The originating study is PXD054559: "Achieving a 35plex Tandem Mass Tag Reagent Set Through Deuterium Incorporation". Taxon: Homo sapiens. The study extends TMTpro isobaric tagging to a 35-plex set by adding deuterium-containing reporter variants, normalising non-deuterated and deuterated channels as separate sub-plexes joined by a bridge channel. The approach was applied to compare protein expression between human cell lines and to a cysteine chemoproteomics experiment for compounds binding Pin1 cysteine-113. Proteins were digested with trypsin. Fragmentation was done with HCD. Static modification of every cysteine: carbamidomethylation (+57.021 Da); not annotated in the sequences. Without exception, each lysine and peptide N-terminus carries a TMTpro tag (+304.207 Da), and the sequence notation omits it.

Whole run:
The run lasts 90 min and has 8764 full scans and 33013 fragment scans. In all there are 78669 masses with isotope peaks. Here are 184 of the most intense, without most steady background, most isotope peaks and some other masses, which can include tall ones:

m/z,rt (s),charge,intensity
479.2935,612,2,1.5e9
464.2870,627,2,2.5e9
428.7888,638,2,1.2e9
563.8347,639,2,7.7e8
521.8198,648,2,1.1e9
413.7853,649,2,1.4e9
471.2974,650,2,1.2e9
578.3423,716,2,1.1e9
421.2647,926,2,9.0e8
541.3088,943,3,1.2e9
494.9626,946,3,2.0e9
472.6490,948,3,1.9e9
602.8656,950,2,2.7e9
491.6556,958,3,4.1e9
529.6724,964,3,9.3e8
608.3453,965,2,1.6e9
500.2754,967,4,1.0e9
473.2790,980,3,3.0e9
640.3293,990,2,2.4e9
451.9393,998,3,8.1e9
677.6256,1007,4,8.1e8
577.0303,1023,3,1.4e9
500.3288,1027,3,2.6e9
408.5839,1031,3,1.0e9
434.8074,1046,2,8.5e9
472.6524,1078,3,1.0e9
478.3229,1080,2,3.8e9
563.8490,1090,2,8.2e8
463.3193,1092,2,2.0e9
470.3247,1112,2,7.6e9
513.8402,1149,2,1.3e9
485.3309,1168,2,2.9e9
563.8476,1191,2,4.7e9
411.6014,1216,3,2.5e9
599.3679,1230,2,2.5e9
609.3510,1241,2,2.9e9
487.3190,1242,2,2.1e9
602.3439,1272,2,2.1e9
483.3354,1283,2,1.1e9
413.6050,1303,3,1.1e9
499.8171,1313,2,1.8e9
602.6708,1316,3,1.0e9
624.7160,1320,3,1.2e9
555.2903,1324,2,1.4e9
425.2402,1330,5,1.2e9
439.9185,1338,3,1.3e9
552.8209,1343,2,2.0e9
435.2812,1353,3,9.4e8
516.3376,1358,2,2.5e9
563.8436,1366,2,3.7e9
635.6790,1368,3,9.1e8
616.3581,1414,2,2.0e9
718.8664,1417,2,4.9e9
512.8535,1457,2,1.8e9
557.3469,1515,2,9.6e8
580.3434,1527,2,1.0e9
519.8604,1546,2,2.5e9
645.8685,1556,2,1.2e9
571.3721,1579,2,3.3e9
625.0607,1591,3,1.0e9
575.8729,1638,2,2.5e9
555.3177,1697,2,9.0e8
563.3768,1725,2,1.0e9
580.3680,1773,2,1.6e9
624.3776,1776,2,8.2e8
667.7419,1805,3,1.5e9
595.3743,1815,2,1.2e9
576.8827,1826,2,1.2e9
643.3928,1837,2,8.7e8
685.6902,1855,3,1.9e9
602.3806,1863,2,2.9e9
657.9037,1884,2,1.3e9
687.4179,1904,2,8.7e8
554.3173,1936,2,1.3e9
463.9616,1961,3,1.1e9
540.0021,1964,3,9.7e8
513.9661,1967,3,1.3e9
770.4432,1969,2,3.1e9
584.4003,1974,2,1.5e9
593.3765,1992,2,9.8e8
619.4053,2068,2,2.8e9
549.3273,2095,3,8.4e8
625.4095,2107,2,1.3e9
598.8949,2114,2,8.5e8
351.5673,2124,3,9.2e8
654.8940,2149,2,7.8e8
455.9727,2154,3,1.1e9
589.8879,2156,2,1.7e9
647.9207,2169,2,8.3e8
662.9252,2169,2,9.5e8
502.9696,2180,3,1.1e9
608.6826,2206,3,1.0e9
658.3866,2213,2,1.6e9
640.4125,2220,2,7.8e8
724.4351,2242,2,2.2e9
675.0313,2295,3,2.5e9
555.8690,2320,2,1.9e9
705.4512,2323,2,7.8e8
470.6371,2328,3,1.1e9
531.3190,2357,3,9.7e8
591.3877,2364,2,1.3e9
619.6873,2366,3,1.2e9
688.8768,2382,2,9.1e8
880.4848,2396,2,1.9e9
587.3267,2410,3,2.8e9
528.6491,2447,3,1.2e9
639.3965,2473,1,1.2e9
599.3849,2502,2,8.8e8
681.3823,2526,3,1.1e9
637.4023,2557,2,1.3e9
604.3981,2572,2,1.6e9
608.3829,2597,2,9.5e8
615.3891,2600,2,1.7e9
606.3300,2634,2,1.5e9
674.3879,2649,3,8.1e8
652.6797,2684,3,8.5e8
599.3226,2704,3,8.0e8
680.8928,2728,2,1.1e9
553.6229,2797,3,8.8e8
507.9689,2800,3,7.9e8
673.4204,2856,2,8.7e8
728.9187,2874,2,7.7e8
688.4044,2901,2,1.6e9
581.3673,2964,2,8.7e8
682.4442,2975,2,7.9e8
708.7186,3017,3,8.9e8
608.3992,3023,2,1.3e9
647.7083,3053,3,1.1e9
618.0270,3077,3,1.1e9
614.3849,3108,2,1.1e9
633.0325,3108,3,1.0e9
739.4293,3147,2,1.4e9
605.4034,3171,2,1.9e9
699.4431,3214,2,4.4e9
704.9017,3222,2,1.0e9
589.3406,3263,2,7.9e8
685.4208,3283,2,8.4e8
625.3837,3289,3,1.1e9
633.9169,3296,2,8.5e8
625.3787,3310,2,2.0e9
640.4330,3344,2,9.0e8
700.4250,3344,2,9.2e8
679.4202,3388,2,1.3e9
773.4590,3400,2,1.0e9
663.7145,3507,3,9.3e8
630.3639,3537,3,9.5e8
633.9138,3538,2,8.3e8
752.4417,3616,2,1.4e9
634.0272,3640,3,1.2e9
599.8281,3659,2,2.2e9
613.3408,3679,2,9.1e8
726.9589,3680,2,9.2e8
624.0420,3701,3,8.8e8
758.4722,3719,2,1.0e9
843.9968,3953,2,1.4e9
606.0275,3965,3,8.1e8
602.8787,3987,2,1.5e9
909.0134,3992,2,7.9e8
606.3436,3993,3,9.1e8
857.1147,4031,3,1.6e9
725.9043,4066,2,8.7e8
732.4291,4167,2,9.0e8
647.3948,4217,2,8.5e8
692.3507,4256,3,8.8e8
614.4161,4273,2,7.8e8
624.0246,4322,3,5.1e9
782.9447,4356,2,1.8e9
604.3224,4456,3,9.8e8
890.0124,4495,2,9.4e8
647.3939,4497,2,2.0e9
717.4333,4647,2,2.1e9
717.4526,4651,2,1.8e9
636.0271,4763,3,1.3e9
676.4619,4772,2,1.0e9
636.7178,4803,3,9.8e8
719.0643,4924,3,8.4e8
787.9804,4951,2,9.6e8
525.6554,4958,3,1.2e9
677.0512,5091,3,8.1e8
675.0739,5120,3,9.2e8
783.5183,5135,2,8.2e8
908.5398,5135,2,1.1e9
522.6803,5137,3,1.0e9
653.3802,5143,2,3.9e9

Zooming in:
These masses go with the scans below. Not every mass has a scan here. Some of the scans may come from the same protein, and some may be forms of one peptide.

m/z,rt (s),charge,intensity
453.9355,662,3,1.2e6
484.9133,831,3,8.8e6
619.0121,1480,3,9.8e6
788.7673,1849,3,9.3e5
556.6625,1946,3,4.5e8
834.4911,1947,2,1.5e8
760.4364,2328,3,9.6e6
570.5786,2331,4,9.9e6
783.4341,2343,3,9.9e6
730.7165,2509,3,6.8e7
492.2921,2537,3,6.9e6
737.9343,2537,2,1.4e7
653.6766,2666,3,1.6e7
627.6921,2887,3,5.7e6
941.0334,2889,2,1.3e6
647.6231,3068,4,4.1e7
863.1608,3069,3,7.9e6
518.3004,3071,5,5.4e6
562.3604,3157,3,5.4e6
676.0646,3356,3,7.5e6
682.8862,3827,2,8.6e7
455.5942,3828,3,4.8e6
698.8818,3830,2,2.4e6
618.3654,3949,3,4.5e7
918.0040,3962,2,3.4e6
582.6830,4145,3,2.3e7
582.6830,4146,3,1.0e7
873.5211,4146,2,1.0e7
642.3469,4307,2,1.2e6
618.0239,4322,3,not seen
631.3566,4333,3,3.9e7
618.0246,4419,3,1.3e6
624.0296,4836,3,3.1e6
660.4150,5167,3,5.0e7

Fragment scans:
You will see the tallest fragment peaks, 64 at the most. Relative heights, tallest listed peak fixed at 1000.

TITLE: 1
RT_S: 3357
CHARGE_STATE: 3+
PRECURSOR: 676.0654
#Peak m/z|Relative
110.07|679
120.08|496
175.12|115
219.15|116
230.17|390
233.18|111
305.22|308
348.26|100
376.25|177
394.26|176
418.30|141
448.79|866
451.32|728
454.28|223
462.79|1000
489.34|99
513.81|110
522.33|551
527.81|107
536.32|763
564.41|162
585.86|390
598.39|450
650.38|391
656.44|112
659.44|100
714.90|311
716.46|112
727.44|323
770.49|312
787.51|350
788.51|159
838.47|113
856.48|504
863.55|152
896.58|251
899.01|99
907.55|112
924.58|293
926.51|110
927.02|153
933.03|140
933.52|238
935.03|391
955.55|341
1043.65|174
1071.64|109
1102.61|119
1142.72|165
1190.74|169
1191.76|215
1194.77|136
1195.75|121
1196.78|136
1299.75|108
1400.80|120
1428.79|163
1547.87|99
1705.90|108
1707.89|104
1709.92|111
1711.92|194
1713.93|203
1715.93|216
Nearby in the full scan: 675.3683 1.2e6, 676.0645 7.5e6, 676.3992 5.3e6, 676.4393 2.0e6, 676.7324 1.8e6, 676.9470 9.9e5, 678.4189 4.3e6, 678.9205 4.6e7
Top hit: RLVNHFVEEFK, 0.99
Peaks accounted for:
- 110.07: immonium H
- 120.08: immonium F
- 305.22: cleaved tag
- 394.26: b4^2+
- 451.32: y1
- 454.28: b5-NH3^2+
- 462.79: b5^2+
- 527.81: b6-NH3^2+
- 536.32: b6^2+
- 585.86: b7^2+
- 598.39: y2
- 650.38: b8^2+
- 656.44: b3-NH3
- 714.90: b9^2+
- 727.44: y3
- 770.49: b4-NH3
- 787.51: b4
- 838.47: y4-H2O
- 856.48: y4
- 896.58: a5
- 907.55: b5-NH3
- 924.58: b5
- 955.55: y5
- 1043.65: a6
- 1071.64: b6
- 1102.61: y6
- 1299.75: b8
- 1400.80: a9
- 1428.79: b9
- 1547.87: y10-H2O

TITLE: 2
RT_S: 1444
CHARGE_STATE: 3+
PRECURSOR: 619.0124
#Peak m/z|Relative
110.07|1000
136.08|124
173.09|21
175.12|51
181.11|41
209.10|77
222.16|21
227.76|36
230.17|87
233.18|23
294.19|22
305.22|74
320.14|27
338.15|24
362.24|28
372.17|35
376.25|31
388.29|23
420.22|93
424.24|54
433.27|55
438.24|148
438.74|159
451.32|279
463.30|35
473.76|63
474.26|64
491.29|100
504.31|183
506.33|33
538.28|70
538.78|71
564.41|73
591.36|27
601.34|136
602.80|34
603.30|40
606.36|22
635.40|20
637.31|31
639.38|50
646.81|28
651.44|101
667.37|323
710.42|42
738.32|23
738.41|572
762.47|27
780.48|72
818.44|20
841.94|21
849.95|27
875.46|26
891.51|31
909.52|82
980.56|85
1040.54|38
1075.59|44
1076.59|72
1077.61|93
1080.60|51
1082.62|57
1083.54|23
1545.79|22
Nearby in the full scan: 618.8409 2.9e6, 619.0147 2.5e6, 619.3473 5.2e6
Top hit: GAAYAHAEESIK, 0.99
Peaks accounted for:
- 110.07: immonium H
- 136.08: immonium Y
- 181.11: int(AH-CO)
- 209.10: int(AH)
- 305.22: cleaved tag
- 320.14: int(HAE-H2O)
- 338.15: int(HAE)
- 362.24: b1
- 372.17: int(YAH)
- 433.27: b2
- 438.24: b6^2+
- 438.74: b6^2+ isotope
- 451.32: y1
- 473.76: b7^2+
- 474.26: b7^2+ isotope
- 504.31: b3
- 538.28: b8^2+
- 538.78: b8^2+ isotope
- 564.41: y2
- 602.80: b9^2+
- 603.30: b9^2+ isotope
- 637.31: b10-H2O^2+
- 639.38: a4
- 651.44: y3
- 667.37: b4
- 710.42: a5
- 738.41: b5
- 762.47: y4-H2O
- 780.48: y4
- 875.46: b6
- 891.51: y5-H2O
- 909.52: y5
- 980.56: y6

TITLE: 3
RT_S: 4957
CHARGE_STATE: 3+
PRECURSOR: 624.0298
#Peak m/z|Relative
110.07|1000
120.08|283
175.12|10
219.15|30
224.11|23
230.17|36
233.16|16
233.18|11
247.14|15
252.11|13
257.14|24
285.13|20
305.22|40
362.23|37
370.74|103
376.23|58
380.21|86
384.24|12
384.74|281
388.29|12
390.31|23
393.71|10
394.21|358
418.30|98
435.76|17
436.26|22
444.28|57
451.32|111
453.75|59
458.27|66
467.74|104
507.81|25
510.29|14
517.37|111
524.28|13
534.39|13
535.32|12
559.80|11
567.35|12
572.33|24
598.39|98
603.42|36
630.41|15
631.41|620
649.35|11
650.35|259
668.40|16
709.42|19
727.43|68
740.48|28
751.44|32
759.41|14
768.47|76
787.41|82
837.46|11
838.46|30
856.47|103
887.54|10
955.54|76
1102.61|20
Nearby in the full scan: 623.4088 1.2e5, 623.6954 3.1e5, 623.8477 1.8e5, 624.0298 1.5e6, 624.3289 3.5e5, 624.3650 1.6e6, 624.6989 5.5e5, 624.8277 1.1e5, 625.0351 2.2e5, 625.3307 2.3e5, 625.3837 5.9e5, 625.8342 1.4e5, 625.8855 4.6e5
Compared with scan 1, this peptide measures about 156.11 Da lighter. Recurring here: that scan's y1, y2, y3, y4, y5 and y6. Shifted by that mass, divided by the ion's charge: scan 1's b4 to 631.41 (b3 here), b5 to 768.47 (b4 here), b5^2+ to 384.74 (b4^2+ here), b6^2+ to 458.27 (b5^2+ here), b7^2+ to 507.81 (b6^2+ here).
Top hit: LVNHFVEEFK, 0.99
Peaks accounted for:
- 110.07: immonium H
- 120.08: immonium F
- 219.15: int(FV-CO)
- 224.11: int(NH-CO)
- 247.14: int(FV)
- 252.11: int(NH)
- 257.14: int(HF-CO)
- 285.13: int(HF)
- 305.22: cleaved tag
- 376.23: b4-NH3^2+
- 384.74: b4^2+
- 390.31: a1
- 418.30: b1
- 451.32: y1
- 458.27: b5^2+
- 507.81: b6^2+
- 517.37: b2
- 572.33: b7^2+
- 598.39: y2
- 603.42: a3
- 631.41: b3
- 709.42: y3-H2O
- 727.43: y3
- 751.44: b4-NH3
- 768.47: b4
- 838.46: y4-H2O
- 856.47: y4
- 955.54: y5
- 1102.61: y6

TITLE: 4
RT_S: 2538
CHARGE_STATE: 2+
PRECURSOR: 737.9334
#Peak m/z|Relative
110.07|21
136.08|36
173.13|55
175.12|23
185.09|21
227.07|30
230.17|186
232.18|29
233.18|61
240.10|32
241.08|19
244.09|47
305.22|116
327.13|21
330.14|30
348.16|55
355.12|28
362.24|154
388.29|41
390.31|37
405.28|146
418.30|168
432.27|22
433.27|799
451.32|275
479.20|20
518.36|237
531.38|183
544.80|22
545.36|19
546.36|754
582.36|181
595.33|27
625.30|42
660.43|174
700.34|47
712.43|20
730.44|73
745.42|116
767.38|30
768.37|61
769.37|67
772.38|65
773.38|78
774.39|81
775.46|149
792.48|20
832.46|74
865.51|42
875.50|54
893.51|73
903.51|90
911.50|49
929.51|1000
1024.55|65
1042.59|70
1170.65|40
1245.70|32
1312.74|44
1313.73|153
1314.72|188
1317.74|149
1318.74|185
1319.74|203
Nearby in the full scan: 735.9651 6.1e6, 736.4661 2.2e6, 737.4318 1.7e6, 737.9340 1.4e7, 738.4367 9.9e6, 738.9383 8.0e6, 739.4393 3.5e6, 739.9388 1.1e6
Top hit: GAIPSYMK, 0.99
Peaks accounted for:
- 136.08: immonium Y
- 185.09: int(PS)
- 305.22: cleaved tag
- 330.14: int(PSY-H2O)
- 348.16: int(PSY)
- 362.24: b1
- 405.28: a2
- 433.27: b2
- 451.32: y1
- 479.20: int(PSYM)
- 518.36: a3
- 546.36: b3
- 582.36: y2
- 712.43: b5-H2O
- 730.44: b5
- 745.42: y3
- 832.46: y4
- 865.51: a6
- 875.50: b6-H2O
- 893.51: b6
- 911.50: y5-H2O
- 929.51: y5
- 1024.55: b7
- 1042.59: y6

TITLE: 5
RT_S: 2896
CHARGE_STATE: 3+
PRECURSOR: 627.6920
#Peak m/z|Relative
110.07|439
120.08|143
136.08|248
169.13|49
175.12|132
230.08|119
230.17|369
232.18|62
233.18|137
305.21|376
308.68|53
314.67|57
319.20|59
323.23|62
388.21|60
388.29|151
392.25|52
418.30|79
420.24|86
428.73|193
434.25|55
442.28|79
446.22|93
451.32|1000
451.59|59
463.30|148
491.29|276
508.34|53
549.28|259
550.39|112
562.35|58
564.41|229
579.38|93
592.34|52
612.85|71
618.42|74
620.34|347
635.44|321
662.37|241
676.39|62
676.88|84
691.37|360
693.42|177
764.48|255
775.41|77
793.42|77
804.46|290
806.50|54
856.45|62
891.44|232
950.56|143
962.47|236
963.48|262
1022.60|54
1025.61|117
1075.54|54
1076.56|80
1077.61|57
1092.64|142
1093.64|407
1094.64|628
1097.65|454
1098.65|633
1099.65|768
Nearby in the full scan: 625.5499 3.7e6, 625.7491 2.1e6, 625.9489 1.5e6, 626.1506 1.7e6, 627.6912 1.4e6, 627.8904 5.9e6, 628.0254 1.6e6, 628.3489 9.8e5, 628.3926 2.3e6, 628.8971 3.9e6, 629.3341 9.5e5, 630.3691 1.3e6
Top hit: DEINDALINQK, 0.99
Peaks accounted for:
- 305.21: cleaved tag
- 392.25: a1
- 420.24: b1
- 451.32: y1
- 549.28: b2
- 562.35: y2-NH3
- 579.38: y2
- 662.37: b3
- 676.39: y3-NH3
- 693.42: y3
- 806.50: y4
- 891.44: b5
- 962.47: b6
- 963.48: b6 isotope

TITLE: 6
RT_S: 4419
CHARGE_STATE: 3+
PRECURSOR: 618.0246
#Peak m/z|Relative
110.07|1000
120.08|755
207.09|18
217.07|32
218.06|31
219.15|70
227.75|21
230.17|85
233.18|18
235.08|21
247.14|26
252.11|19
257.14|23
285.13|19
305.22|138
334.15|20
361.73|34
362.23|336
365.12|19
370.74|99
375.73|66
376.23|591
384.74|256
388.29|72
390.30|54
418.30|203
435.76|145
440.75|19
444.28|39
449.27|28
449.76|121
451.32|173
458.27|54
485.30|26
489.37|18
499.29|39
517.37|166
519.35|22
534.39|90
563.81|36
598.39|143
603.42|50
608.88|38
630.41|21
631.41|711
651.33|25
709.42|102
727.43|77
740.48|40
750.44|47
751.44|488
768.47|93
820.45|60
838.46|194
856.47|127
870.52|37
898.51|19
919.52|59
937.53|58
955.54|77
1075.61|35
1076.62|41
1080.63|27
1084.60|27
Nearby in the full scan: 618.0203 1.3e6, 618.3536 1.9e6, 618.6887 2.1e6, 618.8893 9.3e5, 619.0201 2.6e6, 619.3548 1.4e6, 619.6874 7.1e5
Top hit: unassigned

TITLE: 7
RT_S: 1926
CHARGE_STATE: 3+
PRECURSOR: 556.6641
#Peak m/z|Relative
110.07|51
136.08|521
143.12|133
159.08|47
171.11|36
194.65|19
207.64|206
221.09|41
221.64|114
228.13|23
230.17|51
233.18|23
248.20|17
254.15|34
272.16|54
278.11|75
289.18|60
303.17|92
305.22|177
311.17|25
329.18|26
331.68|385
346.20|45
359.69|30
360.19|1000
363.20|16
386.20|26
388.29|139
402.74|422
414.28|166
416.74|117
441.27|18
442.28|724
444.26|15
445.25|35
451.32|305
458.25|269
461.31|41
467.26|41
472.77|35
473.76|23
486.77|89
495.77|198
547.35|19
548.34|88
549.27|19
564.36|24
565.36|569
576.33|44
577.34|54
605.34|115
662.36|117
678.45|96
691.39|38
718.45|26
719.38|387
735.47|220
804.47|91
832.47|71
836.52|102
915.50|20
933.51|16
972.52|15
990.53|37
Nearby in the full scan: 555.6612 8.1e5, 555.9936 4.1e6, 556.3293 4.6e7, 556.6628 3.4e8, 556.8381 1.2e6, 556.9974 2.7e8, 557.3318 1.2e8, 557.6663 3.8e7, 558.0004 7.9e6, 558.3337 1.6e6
Top hit: HYGGLTGLNK, 0.99
Peaks accounted for:
- 110.07: immonium H
- 136.08: immonium Y
- 143.12: int(GL-CO)
- 159.08: int(TG)
- 171.11: int(GL)
- 221.09: int(YG)
- 221.64: b1^2+
- 228.13: int(LN)
- 254.15: int(GLT-H2O)
- 272.16: int(GLT)
- 278.11: int(YGG)
- 303.17: b2^2+
- 305.22: cleaved tag
- 329.18: int(GGLT)
- 331.68: b3^2+
- 360.19: b4^2+
- 386.20: int(TGLN)
- 414.28: a1
- 416.74: b5^2+
- 442.28: b1
- 451.32: y1
- 458.25: b6-H2O^2+
- 467.26: b6^2+
- 486.77: b7-H2O^2+
- 495.77: b7^2+
- 547.35: y2-H2O
- 548.34: y2-NH3
- 565.36: y2
- 577.34: a2
- 605.34: b2
- 662.36: b3
- 678.45: y3
- 691.39: a4
- 718.45: y4-NH3
- 719.38: b4
- 735.47: y4
- 804.47: a5
- 832.47: b5
- 836.52: y5
- 915.50: b6-H2O
- 933.51: b6
- 972.52: b7-H2O
- 990.53: b7

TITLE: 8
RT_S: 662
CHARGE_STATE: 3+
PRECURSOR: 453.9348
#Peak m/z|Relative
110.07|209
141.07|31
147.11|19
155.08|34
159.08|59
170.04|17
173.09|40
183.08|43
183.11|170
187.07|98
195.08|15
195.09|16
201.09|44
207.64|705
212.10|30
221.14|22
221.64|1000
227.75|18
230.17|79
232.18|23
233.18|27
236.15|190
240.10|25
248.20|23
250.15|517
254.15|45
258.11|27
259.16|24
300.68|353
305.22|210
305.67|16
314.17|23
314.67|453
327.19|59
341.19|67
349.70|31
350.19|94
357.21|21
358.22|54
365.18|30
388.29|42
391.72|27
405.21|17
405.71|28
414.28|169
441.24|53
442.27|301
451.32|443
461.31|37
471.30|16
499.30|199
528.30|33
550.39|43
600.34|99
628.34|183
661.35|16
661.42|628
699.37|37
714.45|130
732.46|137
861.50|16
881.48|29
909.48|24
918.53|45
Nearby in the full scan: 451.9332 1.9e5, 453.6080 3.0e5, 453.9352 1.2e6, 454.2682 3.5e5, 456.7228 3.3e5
Top hit: HGEAQ[-17.0265]VK, 0.90
Peaks accounted for:
- 110.07: immonium H
- 155.08: int(AQ[-17.0265]-CO)
- 159.08: int(GE-CO)
- 173.09: int(EA-CO)
- 183.08: int(AQ[-17.0265])
- 187.07: int(GE)
- 201.09: int(EA)
- 221.64: b1^2+
- 240.10: int(GEA-H2O)
- 250.15: b2^2+
- 258.11: int(GEA)
- 305.22: cleaved tag
- 305.67: b3-H2O^2+
- 314.67: b3^2+
- 341.19: b4-H2O^2+
- 350.19: b4^2+
- 358.22: y4-NH3^2+
- 405.71: b5^2+
- 414.28: a1
- 442.27: b1
- 451.32: y1
- 471.30: a2
- 499.30: b2
- 550.39: y2
- 600.34: a3
- 628.34: b3
- 661.42: y3
- 699.37: b4
- 714.45: y4-H2O
- 732.46: y4
- 861.50: y5
- 881.48: a6
- 909.48: b6
- 918.53: y6

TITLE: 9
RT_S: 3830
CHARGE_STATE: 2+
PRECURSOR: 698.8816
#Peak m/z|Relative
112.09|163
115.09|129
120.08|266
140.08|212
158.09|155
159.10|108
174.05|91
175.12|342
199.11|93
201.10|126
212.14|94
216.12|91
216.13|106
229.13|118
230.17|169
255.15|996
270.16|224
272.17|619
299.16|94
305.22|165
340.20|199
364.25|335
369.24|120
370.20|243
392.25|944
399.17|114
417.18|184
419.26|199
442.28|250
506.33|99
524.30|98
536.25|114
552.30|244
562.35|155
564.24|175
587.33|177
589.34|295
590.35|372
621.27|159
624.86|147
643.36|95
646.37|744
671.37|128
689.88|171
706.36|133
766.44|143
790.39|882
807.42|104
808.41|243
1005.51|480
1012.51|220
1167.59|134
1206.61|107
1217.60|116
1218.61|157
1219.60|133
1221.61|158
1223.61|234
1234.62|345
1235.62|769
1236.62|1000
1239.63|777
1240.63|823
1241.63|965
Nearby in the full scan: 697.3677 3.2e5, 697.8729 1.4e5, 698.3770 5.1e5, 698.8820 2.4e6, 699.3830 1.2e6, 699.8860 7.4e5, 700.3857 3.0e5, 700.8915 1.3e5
Top hit: SPTW[+31.9898]FGIPR, 0.90
Peaks accounted for:
- 112.09: immonium R-NH3
- 120.08: immonium F
- 158.09: y1-NH3
- 175.12: y1
- 255.15: y2-NH3
- 272.17: y2
- 305.22: cleaved tag
- 364.25: a1
- 392.25: b1
- 399.17: int(PTW[+31.9898]-H2O)
- 417.18: int(PTW[+31.9898])
- 442.28: y4
- 536.25: int(W[+31.9898]FGI)
- 562.35: a3
- 564.24: int(PTW[+31.9898]F)
- 589.34: y5
- 590.35: b3
- 621.27: int(PTW[+31.9898]FG)
- 689.88: parent-H2O^2+
- 790.39: y6-NH3
- 807.42: y6
- 808.41: b4
- 1005.51: y8
- 1012.51: b6

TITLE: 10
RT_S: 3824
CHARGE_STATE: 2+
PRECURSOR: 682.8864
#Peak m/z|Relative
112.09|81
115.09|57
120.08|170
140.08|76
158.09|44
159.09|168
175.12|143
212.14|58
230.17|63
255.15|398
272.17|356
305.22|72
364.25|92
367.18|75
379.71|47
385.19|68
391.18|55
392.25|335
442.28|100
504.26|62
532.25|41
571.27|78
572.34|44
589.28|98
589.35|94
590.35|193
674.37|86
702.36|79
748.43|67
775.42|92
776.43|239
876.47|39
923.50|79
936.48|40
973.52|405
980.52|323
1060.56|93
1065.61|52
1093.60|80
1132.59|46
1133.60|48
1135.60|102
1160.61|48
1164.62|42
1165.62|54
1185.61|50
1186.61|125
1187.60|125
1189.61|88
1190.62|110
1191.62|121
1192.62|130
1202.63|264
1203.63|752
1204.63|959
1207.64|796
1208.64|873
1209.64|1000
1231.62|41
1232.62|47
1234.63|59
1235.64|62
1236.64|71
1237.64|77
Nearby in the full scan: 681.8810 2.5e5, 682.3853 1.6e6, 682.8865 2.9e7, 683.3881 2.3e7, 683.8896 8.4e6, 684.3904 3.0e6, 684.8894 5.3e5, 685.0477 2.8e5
Relative to scan 9, the neutral mass is about 31.99 Da lighter. Shared peaks include scan 9's b1, b3, y1, y2, y4 and y5. Moved by the same mass: that scan's b4 to 776.43, b6 to 980.52, y6 to 775.42, y8 to 973.52.
Top hit: SPTWFGIPR, 0.99
Peaks accounted for:
- 112.09: immonium R-NH3
- 120.08: immonium F
- 158.09: y1-NH3
- 159.09: immonium W
- 175.12: y1
- 255.15: y2-NH3
- 272.17: y2
- 305.22: cleaved tag
- 364.25: a1
- 367.18: int(PTW-H2O)
- 385.19: int(PTW)
- 391.18: int(WFG)
- 392.25: b1
- 442.28: y4
- 504.26: int(WFGI)
- 532.25: int(PTWF)
- 572.34: b3-H2O
- 589.28: int(PTWFG)
- 589.35: y5
- 590.35: b3
- 702.36: int(PTWFGI)
- 748.43: a4
- 775.42: y6
- 776.43: b4
- 876.47: y7
- 923.50: b5
- 973.52: y8
- 980.52: b6
- 1065.61: a7
- 1093.60: b7

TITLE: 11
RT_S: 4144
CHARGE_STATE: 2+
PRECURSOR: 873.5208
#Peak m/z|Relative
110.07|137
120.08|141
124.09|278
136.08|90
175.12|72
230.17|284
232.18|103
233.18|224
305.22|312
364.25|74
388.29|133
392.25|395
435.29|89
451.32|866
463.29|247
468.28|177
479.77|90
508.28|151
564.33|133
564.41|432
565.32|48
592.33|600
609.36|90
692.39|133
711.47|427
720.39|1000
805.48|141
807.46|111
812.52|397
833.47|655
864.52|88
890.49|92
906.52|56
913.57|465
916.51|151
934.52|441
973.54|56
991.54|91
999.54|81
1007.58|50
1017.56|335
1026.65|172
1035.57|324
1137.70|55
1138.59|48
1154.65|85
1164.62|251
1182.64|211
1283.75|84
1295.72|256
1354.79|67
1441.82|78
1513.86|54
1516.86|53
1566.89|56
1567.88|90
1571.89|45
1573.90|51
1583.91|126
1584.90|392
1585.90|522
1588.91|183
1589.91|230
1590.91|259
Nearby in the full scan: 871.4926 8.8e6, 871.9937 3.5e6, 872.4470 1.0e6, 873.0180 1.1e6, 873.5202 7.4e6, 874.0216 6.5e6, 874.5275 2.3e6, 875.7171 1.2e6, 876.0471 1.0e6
Top hit: SAEQLTTFLK, 0.99
Peaks accounted for:
- 120.08: immonium F
- 305.22: cleaved tag
- 364.25: a1
- 392.25: b1
- 435.29: a2
- 451.32: y1
- 463.29: b2
- 564.33: a3
- 564.41: y2
- 592.33: b3
- 692.39: a4
- 711.47: y3
- 720.39: b4
- 805.48: a5
- 812.52: y4
- 833.47: b5
- 864.52: parent-H2O^2+
- 906.52: a6
- 913.57: y5
- 916.51: b6-H2O
- 934.52: b6
- 1017.56: b7-H2O
- 1026.65: y6
- 1035.57: b7
- 1164.62: b8-H2O
- 1182.64: b8
- 1283.75: y8
- 1295.72: b9
- 1354.79: y9

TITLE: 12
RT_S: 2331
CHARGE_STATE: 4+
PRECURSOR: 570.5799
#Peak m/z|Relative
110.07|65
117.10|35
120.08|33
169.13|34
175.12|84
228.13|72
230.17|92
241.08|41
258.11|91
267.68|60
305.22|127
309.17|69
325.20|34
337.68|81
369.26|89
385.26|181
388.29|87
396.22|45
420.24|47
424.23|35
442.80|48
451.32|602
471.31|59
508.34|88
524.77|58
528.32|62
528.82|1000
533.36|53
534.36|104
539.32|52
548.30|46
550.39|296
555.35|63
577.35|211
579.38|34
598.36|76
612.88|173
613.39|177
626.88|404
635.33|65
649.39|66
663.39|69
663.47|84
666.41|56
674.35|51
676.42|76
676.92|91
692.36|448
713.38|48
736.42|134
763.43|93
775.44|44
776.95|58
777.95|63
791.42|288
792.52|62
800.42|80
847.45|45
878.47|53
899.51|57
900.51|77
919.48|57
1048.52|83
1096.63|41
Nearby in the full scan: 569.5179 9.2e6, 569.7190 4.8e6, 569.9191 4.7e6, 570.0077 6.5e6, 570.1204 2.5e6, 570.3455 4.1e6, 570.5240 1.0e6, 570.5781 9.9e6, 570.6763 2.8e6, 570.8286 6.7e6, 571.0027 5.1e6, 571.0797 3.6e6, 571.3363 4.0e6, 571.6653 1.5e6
Top hit: KFGDPVVQSDM[+15.9949]K, 0.99
Peaks accounted for:
- 120.08: immonium F
- 305.22: cleaved tag
- 369.26: b1^2+
- 442.80: b2^2+
- 451.32: y1
- 471.31: b3^2+
- 528.82: b4^2+
- 534.36: y2-CH4SO
- 577.35: b5^2+
- 598.36: y2
- 626.88: b6^2+
- 649.39: y3-CH4SO
- 676.42: b7^2+
- 676.92: b7^2+ isotope
- 713.38: y3
- 736.42: y4-CH4SO
- 800.42: y4
Another precursor seems to contribute: DQSGVQELVK, charge 3, m/z 571.00; its peaks: b2 548.30, y2 550.39, b3 635.33, y3 663.47, b4 692.36, b5 791.42, y4 792.52, b6 919.48, b7 1048.52

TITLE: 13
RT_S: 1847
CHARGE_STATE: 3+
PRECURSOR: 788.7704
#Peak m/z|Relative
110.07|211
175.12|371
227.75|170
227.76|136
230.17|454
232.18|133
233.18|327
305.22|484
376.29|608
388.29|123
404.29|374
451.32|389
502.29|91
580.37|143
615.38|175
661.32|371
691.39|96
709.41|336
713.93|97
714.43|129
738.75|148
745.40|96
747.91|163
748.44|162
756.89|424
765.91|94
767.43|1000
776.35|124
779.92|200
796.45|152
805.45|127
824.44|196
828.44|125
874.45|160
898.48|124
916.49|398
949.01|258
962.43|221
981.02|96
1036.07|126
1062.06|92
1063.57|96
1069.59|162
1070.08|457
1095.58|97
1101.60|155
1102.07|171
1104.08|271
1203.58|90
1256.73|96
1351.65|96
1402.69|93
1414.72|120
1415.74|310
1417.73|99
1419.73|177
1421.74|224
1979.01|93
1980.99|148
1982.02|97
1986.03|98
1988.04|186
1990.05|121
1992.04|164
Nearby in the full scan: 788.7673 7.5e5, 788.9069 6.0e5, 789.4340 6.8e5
Top hit: VM[+15.9949]EEEGLKDEEK, 0.90
Peaks accounted for:
- 305.22: cleaved tag
- 376.29: a1
- 404.29: b1
- 451.32: y1
- 580.37: y2
- 691.39: y3-H2O
- 709.41: y3
- 713.93: y7^2+
- 714.43: y7^2+ isotope
- 745.40: b4-CH4SO
- 767.43: parent-CH4SO^3+
- 824.44: y4
- 828.44: b9^2+
- 874.45: b5-CH4SO
- 898.48: y10-H2O^2+
- 949.01: y11-CH4SO^2+
- 981.02: y11^2+
- 1256.73: y5

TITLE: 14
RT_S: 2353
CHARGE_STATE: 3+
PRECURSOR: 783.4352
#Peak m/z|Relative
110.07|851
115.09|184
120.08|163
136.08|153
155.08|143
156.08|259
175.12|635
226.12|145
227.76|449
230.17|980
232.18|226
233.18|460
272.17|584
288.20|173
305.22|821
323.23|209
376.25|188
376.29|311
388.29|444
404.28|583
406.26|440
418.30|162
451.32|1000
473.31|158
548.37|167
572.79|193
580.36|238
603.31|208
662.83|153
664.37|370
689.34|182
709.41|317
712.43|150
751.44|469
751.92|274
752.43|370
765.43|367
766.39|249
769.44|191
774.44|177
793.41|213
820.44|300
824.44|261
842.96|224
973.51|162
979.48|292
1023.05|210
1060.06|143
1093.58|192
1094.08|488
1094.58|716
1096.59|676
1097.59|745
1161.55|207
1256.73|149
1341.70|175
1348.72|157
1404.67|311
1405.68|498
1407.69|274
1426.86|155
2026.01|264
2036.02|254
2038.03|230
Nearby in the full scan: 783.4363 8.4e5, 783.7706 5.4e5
Against scan 13, the neutral mass is about 16.01 Da lighter. Recurring here: that scan's b1, y1, y2, y3, y4 and y5. Shifted by that mass, divided by the ion's charge: scan 13's b9^2+ to 820.44.
Top hit: VMEEEGLKDEEK, 0.99
Peaks accounted for:
- 305.22: cleaved tag
- 376.29: a1
- 404.28: b1
- 451.32: y1
- 580.36: y2
- 664.37: b3
- 709.41: y3
- 769.44: y8-H2O^2+
- 793.41: b4
- 820.44: b9^2+
- 824.44: y4
- 842.96: y9^2+
- 979.48: b6
- 1256.73: y5
- 1426.86: y7

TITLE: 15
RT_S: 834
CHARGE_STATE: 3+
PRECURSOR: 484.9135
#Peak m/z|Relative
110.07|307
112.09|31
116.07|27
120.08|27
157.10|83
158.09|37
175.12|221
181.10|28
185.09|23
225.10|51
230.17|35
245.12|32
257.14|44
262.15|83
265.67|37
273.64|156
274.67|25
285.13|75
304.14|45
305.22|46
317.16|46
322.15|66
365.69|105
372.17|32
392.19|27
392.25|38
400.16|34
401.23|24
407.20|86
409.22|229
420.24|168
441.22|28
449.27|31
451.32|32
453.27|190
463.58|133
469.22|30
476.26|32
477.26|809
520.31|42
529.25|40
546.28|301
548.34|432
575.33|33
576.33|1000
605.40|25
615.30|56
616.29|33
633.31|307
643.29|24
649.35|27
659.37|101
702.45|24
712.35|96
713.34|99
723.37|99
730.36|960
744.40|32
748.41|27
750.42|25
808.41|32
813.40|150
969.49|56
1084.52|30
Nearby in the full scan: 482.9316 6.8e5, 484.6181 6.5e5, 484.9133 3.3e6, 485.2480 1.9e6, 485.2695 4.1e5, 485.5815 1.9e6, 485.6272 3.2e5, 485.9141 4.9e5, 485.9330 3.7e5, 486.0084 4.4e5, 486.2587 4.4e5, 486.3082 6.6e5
Top hit: N[+0.9840]GVM[+15.9949]PSHFSR, 0.99
Peaks accounted for:
- 110.07: immonium H
- 112.09: immonium R-NH3
- 120.08: immonium F
- 157.10: int(GV)
- 158.09: y1-NH3
- 175.12: y1
- 185.09: int(PS)
- 225.10: int(SH)
- 245.12: y2-NH3
- 257.14: int(HF-CO)
- 262.15: y2
- 273.64: y4^2+
- 285.13: int(HF)
- 304.14: int(PSH-H2O)
- 305.22: cleaved tag
- 317.16: y5^2+
- 322.15: int(PSH)
- 365.69: y6^2+
- 372.17: int(SHF)
- 392.19: y3-NH3
- 392.25: a1
- 409.22: y3
- 420.24: b1
- 449.27: a2
- 463.58: parent-CH4SO^3+
- 469.22: int(PSHF)
- 477.26: b2
- 529.25: y4-NH3
- 546.28: y4
- 548.34: a3
- 576.33: b3
- 615.30: y5-H2O
- 633.31: y5
- 659.37: b4-CH4SO
- 712.35: y6-H2O
- 713.34: y6-NH3
- 723.37: b4
- 730.36: y6
- 813.40: y7-CH4SO
- 969.49: y9-CH4SO

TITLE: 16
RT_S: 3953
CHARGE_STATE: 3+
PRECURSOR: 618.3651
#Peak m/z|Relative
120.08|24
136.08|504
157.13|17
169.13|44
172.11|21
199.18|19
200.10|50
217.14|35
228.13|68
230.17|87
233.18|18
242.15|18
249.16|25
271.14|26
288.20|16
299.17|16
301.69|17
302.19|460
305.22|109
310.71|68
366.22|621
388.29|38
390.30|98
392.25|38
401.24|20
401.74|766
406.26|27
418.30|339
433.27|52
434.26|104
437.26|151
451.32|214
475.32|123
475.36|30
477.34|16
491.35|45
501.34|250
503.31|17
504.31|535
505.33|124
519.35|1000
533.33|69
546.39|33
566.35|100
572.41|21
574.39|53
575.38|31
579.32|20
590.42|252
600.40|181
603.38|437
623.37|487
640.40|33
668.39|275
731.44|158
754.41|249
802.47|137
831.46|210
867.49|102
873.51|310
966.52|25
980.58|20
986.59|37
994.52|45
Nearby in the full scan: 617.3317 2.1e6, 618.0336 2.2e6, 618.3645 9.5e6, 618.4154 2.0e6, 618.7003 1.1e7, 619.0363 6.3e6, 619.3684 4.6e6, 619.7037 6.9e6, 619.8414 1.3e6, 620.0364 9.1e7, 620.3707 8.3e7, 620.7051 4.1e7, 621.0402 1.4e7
Top hit: GAAVQAAILMGDK, 0.99
Peaks accounted for:
- 242.15: int(AAV)
- 271.14: int(QAA)
- 299.17: int(AVQ)
- 305.22: cleaved tag
- 433.27: b2
- 451.32: y1
- 504.31: b3
- 566.35: y2
- 575.38: a4
- 603.38: b4
- 623.37: y3
- 731.44: b5
- 754.41: y4
- 802.47: b6
- 867.49: y5
- 873.51: b7
- 980.58: y6
- 986.59: b8

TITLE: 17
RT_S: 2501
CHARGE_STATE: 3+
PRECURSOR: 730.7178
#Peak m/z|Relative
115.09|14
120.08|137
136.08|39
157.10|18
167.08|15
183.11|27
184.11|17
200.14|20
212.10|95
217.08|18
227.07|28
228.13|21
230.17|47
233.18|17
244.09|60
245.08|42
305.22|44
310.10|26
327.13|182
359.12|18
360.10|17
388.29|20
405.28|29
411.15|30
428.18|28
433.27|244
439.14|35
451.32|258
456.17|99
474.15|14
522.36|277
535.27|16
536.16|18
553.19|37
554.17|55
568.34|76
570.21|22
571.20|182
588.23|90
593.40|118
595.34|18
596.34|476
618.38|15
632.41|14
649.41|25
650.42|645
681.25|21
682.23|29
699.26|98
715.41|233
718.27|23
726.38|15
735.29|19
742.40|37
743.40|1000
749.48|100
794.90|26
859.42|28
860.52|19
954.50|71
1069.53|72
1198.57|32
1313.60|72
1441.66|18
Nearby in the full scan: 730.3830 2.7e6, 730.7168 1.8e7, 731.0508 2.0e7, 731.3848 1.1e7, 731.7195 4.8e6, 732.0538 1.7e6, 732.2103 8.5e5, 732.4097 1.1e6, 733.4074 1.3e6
Top hit: QYFPNDEDQVGAAK, 0.99
Peaks accounted for:
- 120.08: immonium F
- 136.08: immonium Y
- 157.10: int(VG)
- 184.11: int(PN-CO)
- 200.14: int(QV-CO)
- 212.10: int(PN)
- 217.08: int(DE-CO)
- 227.07: int(DE-H2O)
- 228.13: int(QV)
- 244.09: int(DQ)
- 245.08: int(DE)
- 305.22: cleaved tag
- 327.13: int(PND)
- 359.12: int(NDE)
- 360.10: int(DED)
- 405.28: a1
- 433.27: b1
- 451.32: y1
- 456.17: int(PNDE)
- 474.15: int(NDED)
- 522.36: y2
- 568.34: a2
- 571.20: int(PNDED)
- 593.40: y3
- 596.34: b2
- 632.41: y4-H2O
- 650.42: y4
- 699.26: int(PNDEDQ)
- 715.41: a3
- 726.38: b3-NH3
- 743.40: b3
- 749.48: y5
- 860.52: y6-NH3
- 954.50: b5
- 1069.53: b6
- 1198.57: b7
- 1313.60: b8
- 1441.66: b9

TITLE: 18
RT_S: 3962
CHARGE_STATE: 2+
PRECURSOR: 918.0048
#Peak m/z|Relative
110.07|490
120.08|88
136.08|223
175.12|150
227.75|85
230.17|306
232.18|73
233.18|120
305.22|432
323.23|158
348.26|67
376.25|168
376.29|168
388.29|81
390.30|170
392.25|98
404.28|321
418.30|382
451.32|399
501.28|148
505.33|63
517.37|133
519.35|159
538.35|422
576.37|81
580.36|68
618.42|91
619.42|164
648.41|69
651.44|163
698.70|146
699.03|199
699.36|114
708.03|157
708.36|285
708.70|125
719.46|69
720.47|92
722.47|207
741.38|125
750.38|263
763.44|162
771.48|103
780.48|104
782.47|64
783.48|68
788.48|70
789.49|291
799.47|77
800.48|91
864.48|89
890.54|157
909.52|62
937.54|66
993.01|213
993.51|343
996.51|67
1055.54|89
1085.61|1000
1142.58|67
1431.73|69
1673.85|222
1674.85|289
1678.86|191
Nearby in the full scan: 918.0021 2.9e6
Top hit: VIMDYESLEK, 0.90
Peaks accounted for:
- 136.08: immonium Y
- 305.22: cleaved tag
- 376.29: a1
- 404.28: b1
- 451.32: y1
- 517.37: b2
- 580.36: y2
- 648.41: b3
- 763.44: b4
- 780.48: y4
- 909.52: y5
- 1055.54: b6
- 1142.58: b7
- 1431.73: y9

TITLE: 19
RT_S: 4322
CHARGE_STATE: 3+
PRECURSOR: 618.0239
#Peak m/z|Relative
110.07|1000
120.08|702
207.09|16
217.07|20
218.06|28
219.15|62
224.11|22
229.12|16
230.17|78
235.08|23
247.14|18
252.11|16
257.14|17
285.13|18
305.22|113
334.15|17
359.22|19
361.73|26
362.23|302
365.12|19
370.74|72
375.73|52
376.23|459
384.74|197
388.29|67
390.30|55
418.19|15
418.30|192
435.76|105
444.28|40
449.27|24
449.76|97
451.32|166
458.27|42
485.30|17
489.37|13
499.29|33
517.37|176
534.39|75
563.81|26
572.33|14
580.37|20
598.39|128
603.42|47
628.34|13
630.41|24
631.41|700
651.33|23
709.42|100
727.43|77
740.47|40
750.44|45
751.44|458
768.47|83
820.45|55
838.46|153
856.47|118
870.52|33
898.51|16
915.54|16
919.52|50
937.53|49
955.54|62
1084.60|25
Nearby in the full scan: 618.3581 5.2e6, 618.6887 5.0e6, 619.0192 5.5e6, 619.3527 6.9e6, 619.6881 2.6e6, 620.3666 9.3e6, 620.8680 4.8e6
Relative to scan 3, the neutral mass is about 18.02 Da lighter. The peaks in common include that scan's b2, b3, b4, b4^2+, b5^2+, y1, y2 and y3. Shifted by that mass: that scan's y4 to 838.46, y5 to 937.53, y6 to 1084.60.
Top hit: LVNHFVE[-18.0106]EFK, 0.60 or LVNHFVEE[-18.0106]FK, 0.30
Peaks accounted for (best match):
- 110.07: immonium H
- 120.08: immonium F
- 219.15: int(FV-CO)
- 224.11: int(NH-CO)
- 247.14: int(FV)
- 252.11: int(NH)
- 257.14: int(HF-CO)
- 285.13: int(HF)
- 305.22: cleaved tag
- 375.73: b4-H2O^2+
- 376.23: b4-NH3^2+
- 384.74: b4^2+
- 390.30: a1
- 418.30: b1
- 449.27: b5-H2O^2+
- 449.76: b5-NH3^2+
- 451.32: y1
- 458.27: b5^2+
- 489.37: a2
- 499.29: b6-NH3^2+
- 517.37: b2
- 598.39: y2
- 603.42: a3
- 631.41: b3
- 709.42: y3-H2O
- 727.43: y3
- 740.47: a4
- 751.44: b4-NH3
- 768.47: b4
- 820.45: y4-H2O
- 838.46: y4
- 898.51: b5-NH3
- 915.54: b5
- 919.52: y5-H2O
- 937.53: y5
- 1084.60: y6

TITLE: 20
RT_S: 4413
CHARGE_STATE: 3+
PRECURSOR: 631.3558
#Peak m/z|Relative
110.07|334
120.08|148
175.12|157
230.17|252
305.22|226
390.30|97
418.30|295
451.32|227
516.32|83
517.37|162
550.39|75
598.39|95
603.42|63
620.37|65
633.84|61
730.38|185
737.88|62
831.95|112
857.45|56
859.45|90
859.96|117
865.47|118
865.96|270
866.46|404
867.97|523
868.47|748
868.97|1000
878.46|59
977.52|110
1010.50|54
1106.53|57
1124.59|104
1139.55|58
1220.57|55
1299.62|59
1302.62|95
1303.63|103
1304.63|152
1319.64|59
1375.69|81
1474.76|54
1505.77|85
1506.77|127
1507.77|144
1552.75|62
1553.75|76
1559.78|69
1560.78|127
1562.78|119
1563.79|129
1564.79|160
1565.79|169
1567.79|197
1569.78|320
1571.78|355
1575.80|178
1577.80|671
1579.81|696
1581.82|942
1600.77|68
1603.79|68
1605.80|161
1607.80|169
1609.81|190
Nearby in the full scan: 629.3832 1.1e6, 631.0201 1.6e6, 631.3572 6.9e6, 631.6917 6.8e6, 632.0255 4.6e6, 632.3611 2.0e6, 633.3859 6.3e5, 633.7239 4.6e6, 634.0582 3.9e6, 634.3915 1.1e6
Compared with scan 3, this peptide measures about 21.98 Da heavier. Recurring here: that scan's b1, b2, y1 and y2. Shifted by that mass: scan 3's y4 to 878.46, y5 to 977.52, y6 to 1124.59.
Top hit: LVNHFVEEFK with a sodium ion in place of a proton (+21.982 Da) (unlocalised), 0.75
Peaks accounted for:
- 110.07: immonium H
- 120.08: immonium F
- 305.22: cleaved tag
- 390.30: a1
- 418.30: b1
- 451.32: y1
- 517.37: b2
- 598.39: y2
- 603.42: a3
- 737.88: y9^2+
- 878.46: y4
- 977.52: y5
- 1124.59: y6
- 1375.69: y8
- 1474.76: y9

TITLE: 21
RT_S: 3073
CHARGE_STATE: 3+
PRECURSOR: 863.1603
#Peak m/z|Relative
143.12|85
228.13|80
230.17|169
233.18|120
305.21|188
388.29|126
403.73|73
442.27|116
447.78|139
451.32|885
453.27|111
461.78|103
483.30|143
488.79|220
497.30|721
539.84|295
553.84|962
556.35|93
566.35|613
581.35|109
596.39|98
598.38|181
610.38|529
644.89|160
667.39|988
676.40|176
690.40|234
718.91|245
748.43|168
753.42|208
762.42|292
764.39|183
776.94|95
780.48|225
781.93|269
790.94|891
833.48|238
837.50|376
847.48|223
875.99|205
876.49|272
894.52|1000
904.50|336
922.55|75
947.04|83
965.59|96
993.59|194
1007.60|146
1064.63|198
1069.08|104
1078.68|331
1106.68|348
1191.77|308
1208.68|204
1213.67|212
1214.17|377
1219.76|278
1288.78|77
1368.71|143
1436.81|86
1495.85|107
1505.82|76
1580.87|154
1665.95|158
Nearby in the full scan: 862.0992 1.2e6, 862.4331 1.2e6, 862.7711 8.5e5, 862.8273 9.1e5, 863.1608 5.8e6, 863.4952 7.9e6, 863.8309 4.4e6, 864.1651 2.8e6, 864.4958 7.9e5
Top hit: HRPQVAIICGSGLGGLTDK, 0.99
Peaks accounted for:
- 228.13: int(QV)
- 305.21: cleaved tag
- 403.73: b4-NH3^2+
- 442.27: b1
- 451.32: y1
- 453.27: b5-NH3^2+
- 461.78: b5^2+
- 488.79: b6-NH3^2+
- 497.30: b6^2+
- 553.84: b7^2+
- 566.35: y2
- 581.35: b2-NH3
- 598.38: b2
- 610.38: b8^2+
- 667.39: y3
- 690.40: b9^2+
- 718.91: b10^2+
- 753.42: b11-H2O^2+
- 762.42: b11^2+
- 780.48: y4
- 781.93: b12-H2O^2+
- 790.94: b12^2+
- 837.50: y5
- 847.48: b13^2+
- 875.99: b14^2+
- 876.49: b14^2+ isotope
- 894.52: y6
- 904.50: b15^2+
- 922.55: b5
- 965.59: a6
- 993.59: b6
- 1007.60: y7
- 1064.63: y8
- 1069.08: b18^2+
- 1078.68: a7
- 1106.68: b7
- 1191.77: a8
- 1208.68: y10
- 1219.76: b8
- 1368.71: y11
- 1436.81: b10
- 1505.82: b11-H2O
- 1580.87: b12

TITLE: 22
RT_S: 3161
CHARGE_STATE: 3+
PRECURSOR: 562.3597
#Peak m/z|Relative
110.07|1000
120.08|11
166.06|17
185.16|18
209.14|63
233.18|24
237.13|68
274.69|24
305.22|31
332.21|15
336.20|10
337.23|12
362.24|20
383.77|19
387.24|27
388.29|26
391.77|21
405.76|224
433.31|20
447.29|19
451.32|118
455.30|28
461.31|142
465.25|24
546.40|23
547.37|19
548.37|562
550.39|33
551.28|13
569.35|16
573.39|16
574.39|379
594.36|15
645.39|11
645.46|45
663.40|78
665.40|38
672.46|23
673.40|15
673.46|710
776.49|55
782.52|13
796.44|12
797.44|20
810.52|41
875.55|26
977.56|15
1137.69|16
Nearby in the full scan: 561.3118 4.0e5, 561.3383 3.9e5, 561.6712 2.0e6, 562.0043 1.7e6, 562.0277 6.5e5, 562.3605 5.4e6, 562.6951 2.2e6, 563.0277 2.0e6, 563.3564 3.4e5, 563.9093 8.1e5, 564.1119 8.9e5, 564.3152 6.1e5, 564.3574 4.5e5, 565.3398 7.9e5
Top hit: GVIVHVIDPK, 0.99
Peaks accounted for:
- 110.07: immonium H
- 209.14: int(VH-CO)
- 237.13: int(VH)
- 274.69: y2^2+
- 305.22: cleaved tag
- 332.21: y3^2+
- 336.20: int(VHV)
- 362.24: b1
- 405.76: b5^2+
- 433.31: a2
- 451.32: y1
- 455.30: b6^2+
- 461.31: b2
- 465.25: int(HVID)
- 546.40: a3
- 548.37: y2
- 569.35: b8^2+
- 574.39: b3
- 645.39: y3-H2O
- 645.46: a4
- 663.40: y3
- 673.46: b4
- 776.49: y4
- 782.52: a5
- 810.52: b5
- 875.55: y5
- 1137.69: b8

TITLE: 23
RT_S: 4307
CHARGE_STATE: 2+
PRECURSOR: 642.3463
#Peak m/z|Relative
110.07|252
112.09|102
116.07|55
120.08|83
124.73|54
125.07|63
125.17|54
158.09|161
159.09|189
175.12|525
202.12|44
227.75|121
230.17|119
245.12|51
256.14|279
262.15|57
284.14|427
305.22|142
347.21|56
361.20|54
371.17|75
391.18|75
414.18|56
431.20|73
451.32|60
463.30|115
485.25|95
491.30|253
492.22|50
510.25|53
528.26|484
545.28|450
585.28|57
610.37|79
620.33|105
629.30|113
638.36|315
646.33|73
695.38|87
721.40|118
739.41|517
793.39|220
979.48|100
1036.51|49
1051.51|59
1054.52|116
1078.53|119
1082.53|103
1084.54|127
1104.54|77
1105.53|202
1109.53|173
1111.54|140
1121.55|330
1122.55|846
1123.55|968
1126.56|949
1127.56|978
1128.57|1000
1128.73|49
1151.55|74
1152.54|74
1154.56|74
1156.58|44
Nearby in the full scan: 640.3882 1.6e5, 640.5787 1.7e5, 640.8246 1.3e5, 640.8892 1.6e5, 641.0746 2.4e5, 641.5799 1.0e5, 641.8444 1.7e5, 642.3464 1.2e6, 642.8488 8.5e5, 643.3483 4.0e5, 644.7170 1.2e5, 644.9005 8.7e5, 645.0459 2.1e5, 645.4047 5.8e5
Top hit: WFTPWSR, 0.98
Peaks accounted for:
- 112.09: immonium R-NH3
- 120.08: immonium F
- 158.09: y1-NH3
- 159.09: immonium W
- 175.12: y1
- 245.12: y2-NH3
- 262.15: y2
- 305.22: cleaved tag
- 371.17: int(PWS)
- 431.20: y3-NH3
- 463.30: a1
- 491.30: b1
- 528.26: y4-NH3
- 545.28: y4
- 610.37: a2
- 629.30: y5-NH3
- 638.36: b2
- 646.33: y5
- 721.40: b3-H2O
- 739.41: b3
- 793.39: y6

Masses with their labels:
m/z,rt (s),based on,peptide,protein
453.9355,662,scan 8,HGEAQ[-17.0265]VK,PGAM1 (or a close relative)
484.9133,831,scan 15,N[+0.9840]GVM[+15.9949]PSHFSR,RPS19
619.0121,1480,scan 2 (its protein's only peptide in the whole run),GAAYAHAEESIK,HACL1 (rests on one peptide)
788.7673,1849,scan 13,VM[+15.9949]EEEGLKDEEK,STK38
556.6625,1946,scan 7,HYGGLTGLNK,PGAM1 (or a close relative)
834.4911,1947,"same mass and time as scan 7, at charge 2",HYGGLTGLNK,PGAM1 (or a close relative)
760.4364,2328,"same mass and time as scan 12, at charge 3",KFGDPVVQSDM[+15.9949]K,HSPA1A
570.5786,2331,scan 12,KFGDPVVQSDM[+15.9949]K,HSPA1A
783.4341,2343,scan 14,VMEEEGLKDEEK,STK38
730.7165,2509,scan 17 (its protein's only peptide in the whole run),QYFPNDEDQVGAAK,P4HA1 (rests on one peptide)
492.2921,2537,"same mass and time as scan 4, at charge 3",GAIPSYMK,STK38
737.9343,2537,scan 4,GAIPSYMK,STK38
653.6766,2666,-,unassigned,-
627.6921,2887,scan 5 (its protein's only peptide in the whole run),DEINDALINQK,MARK1 (rests on one peptide)
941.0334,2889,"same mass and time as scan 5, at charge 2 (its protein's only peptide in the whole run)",DEINDALINQK,MARK1 (rests on one peptide)
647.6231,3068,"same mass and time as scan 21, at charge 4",HRPQVAIICGSGLGGLTDK,PNP
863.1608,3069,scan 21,HRPQVAIICGSGLGGLTDK,PNP
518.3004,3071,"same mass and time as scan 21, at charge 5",HRPQVAIICGSGLGGLTDK,PNP
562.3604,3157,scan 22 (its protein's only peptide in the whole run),GVIVHVIDPK,CEMIP (rests on one peptide)
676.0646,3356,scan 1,RLVNHFVEEFK,HSPA1A
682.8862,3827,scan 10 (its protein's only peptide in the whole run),SPTWFGIPR,GTF2I (rests on one peptide)
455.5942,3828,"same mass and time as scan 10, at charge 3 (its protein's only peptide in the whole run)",SPTWFGIPR,GTF2I (rests on one peptide)
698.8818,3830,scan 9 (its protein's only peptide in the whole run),SPTW[+31.9898]FGIPR,GTF2I (rests on one peptide)
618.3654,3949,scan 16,GAAVQAAILMGDK,HSPA1A (or a close relative)
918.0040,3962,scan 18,VIMDYESLEK,PNP
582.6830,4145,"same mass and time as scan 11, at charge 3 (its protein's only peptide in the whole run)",SAEQLTTFLK,FRYL (rests on one peptide)
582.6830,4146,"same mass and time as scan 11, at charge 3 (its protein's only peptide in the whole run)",SAEQLTTFLK,FRYL (rests on one peptide)
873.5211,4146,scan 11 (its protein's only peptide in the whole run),SAEQLTTFLK,FRYL (rests on one peptide)
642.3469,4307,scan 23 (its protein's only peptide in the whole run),WFTPWSR,NADSYN1 (rests on one peptide)
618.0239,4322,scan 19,LVNHFVE[-18.0106]EFK (site uncertain),HSPA1A
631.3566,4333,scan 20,"LVNHFVEEFK plus a sodium ion in place of a proton (+21.982 Da), site not determined (uncertain)","HSPA1A, if the peptide is right"
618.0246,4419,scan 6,unassigned,-
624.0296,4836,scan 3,LVNHFVEEFK,HSPA1A
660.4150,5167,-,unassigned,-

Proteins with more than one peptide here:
- Scans 1, 3, 12, 16 and 19: 4 peptides of Heat shock 70 kDa protein 1A (HSPA1A, P0DMV8). These scans cover residues 77-88, 236-246 and 372-384 of its 641 residues. 1 of the peptides could also come from a close relative. Scan 20 may belong here too.
- Scans 4, 13 and 14: 2 peptides of Serine/threonine-protein kinase 38 (STK38, Q15208). These scans cover residues 51-62 and 455-462 of its 465 residues.
- Scans 7 and 8: 2 peptides of Phosphoglycerate mutase 1 (PGAM1, P18669). These scans cover residues 91-100 and 107-113 of its 254 residues. Each could also come from a close relative.
- Scans 18 and 21: 2 peptides of Purine nucleoside phosphorylase (PNP, P00491). These scans cover residues 23-41 and 245-254 of its 289 residues.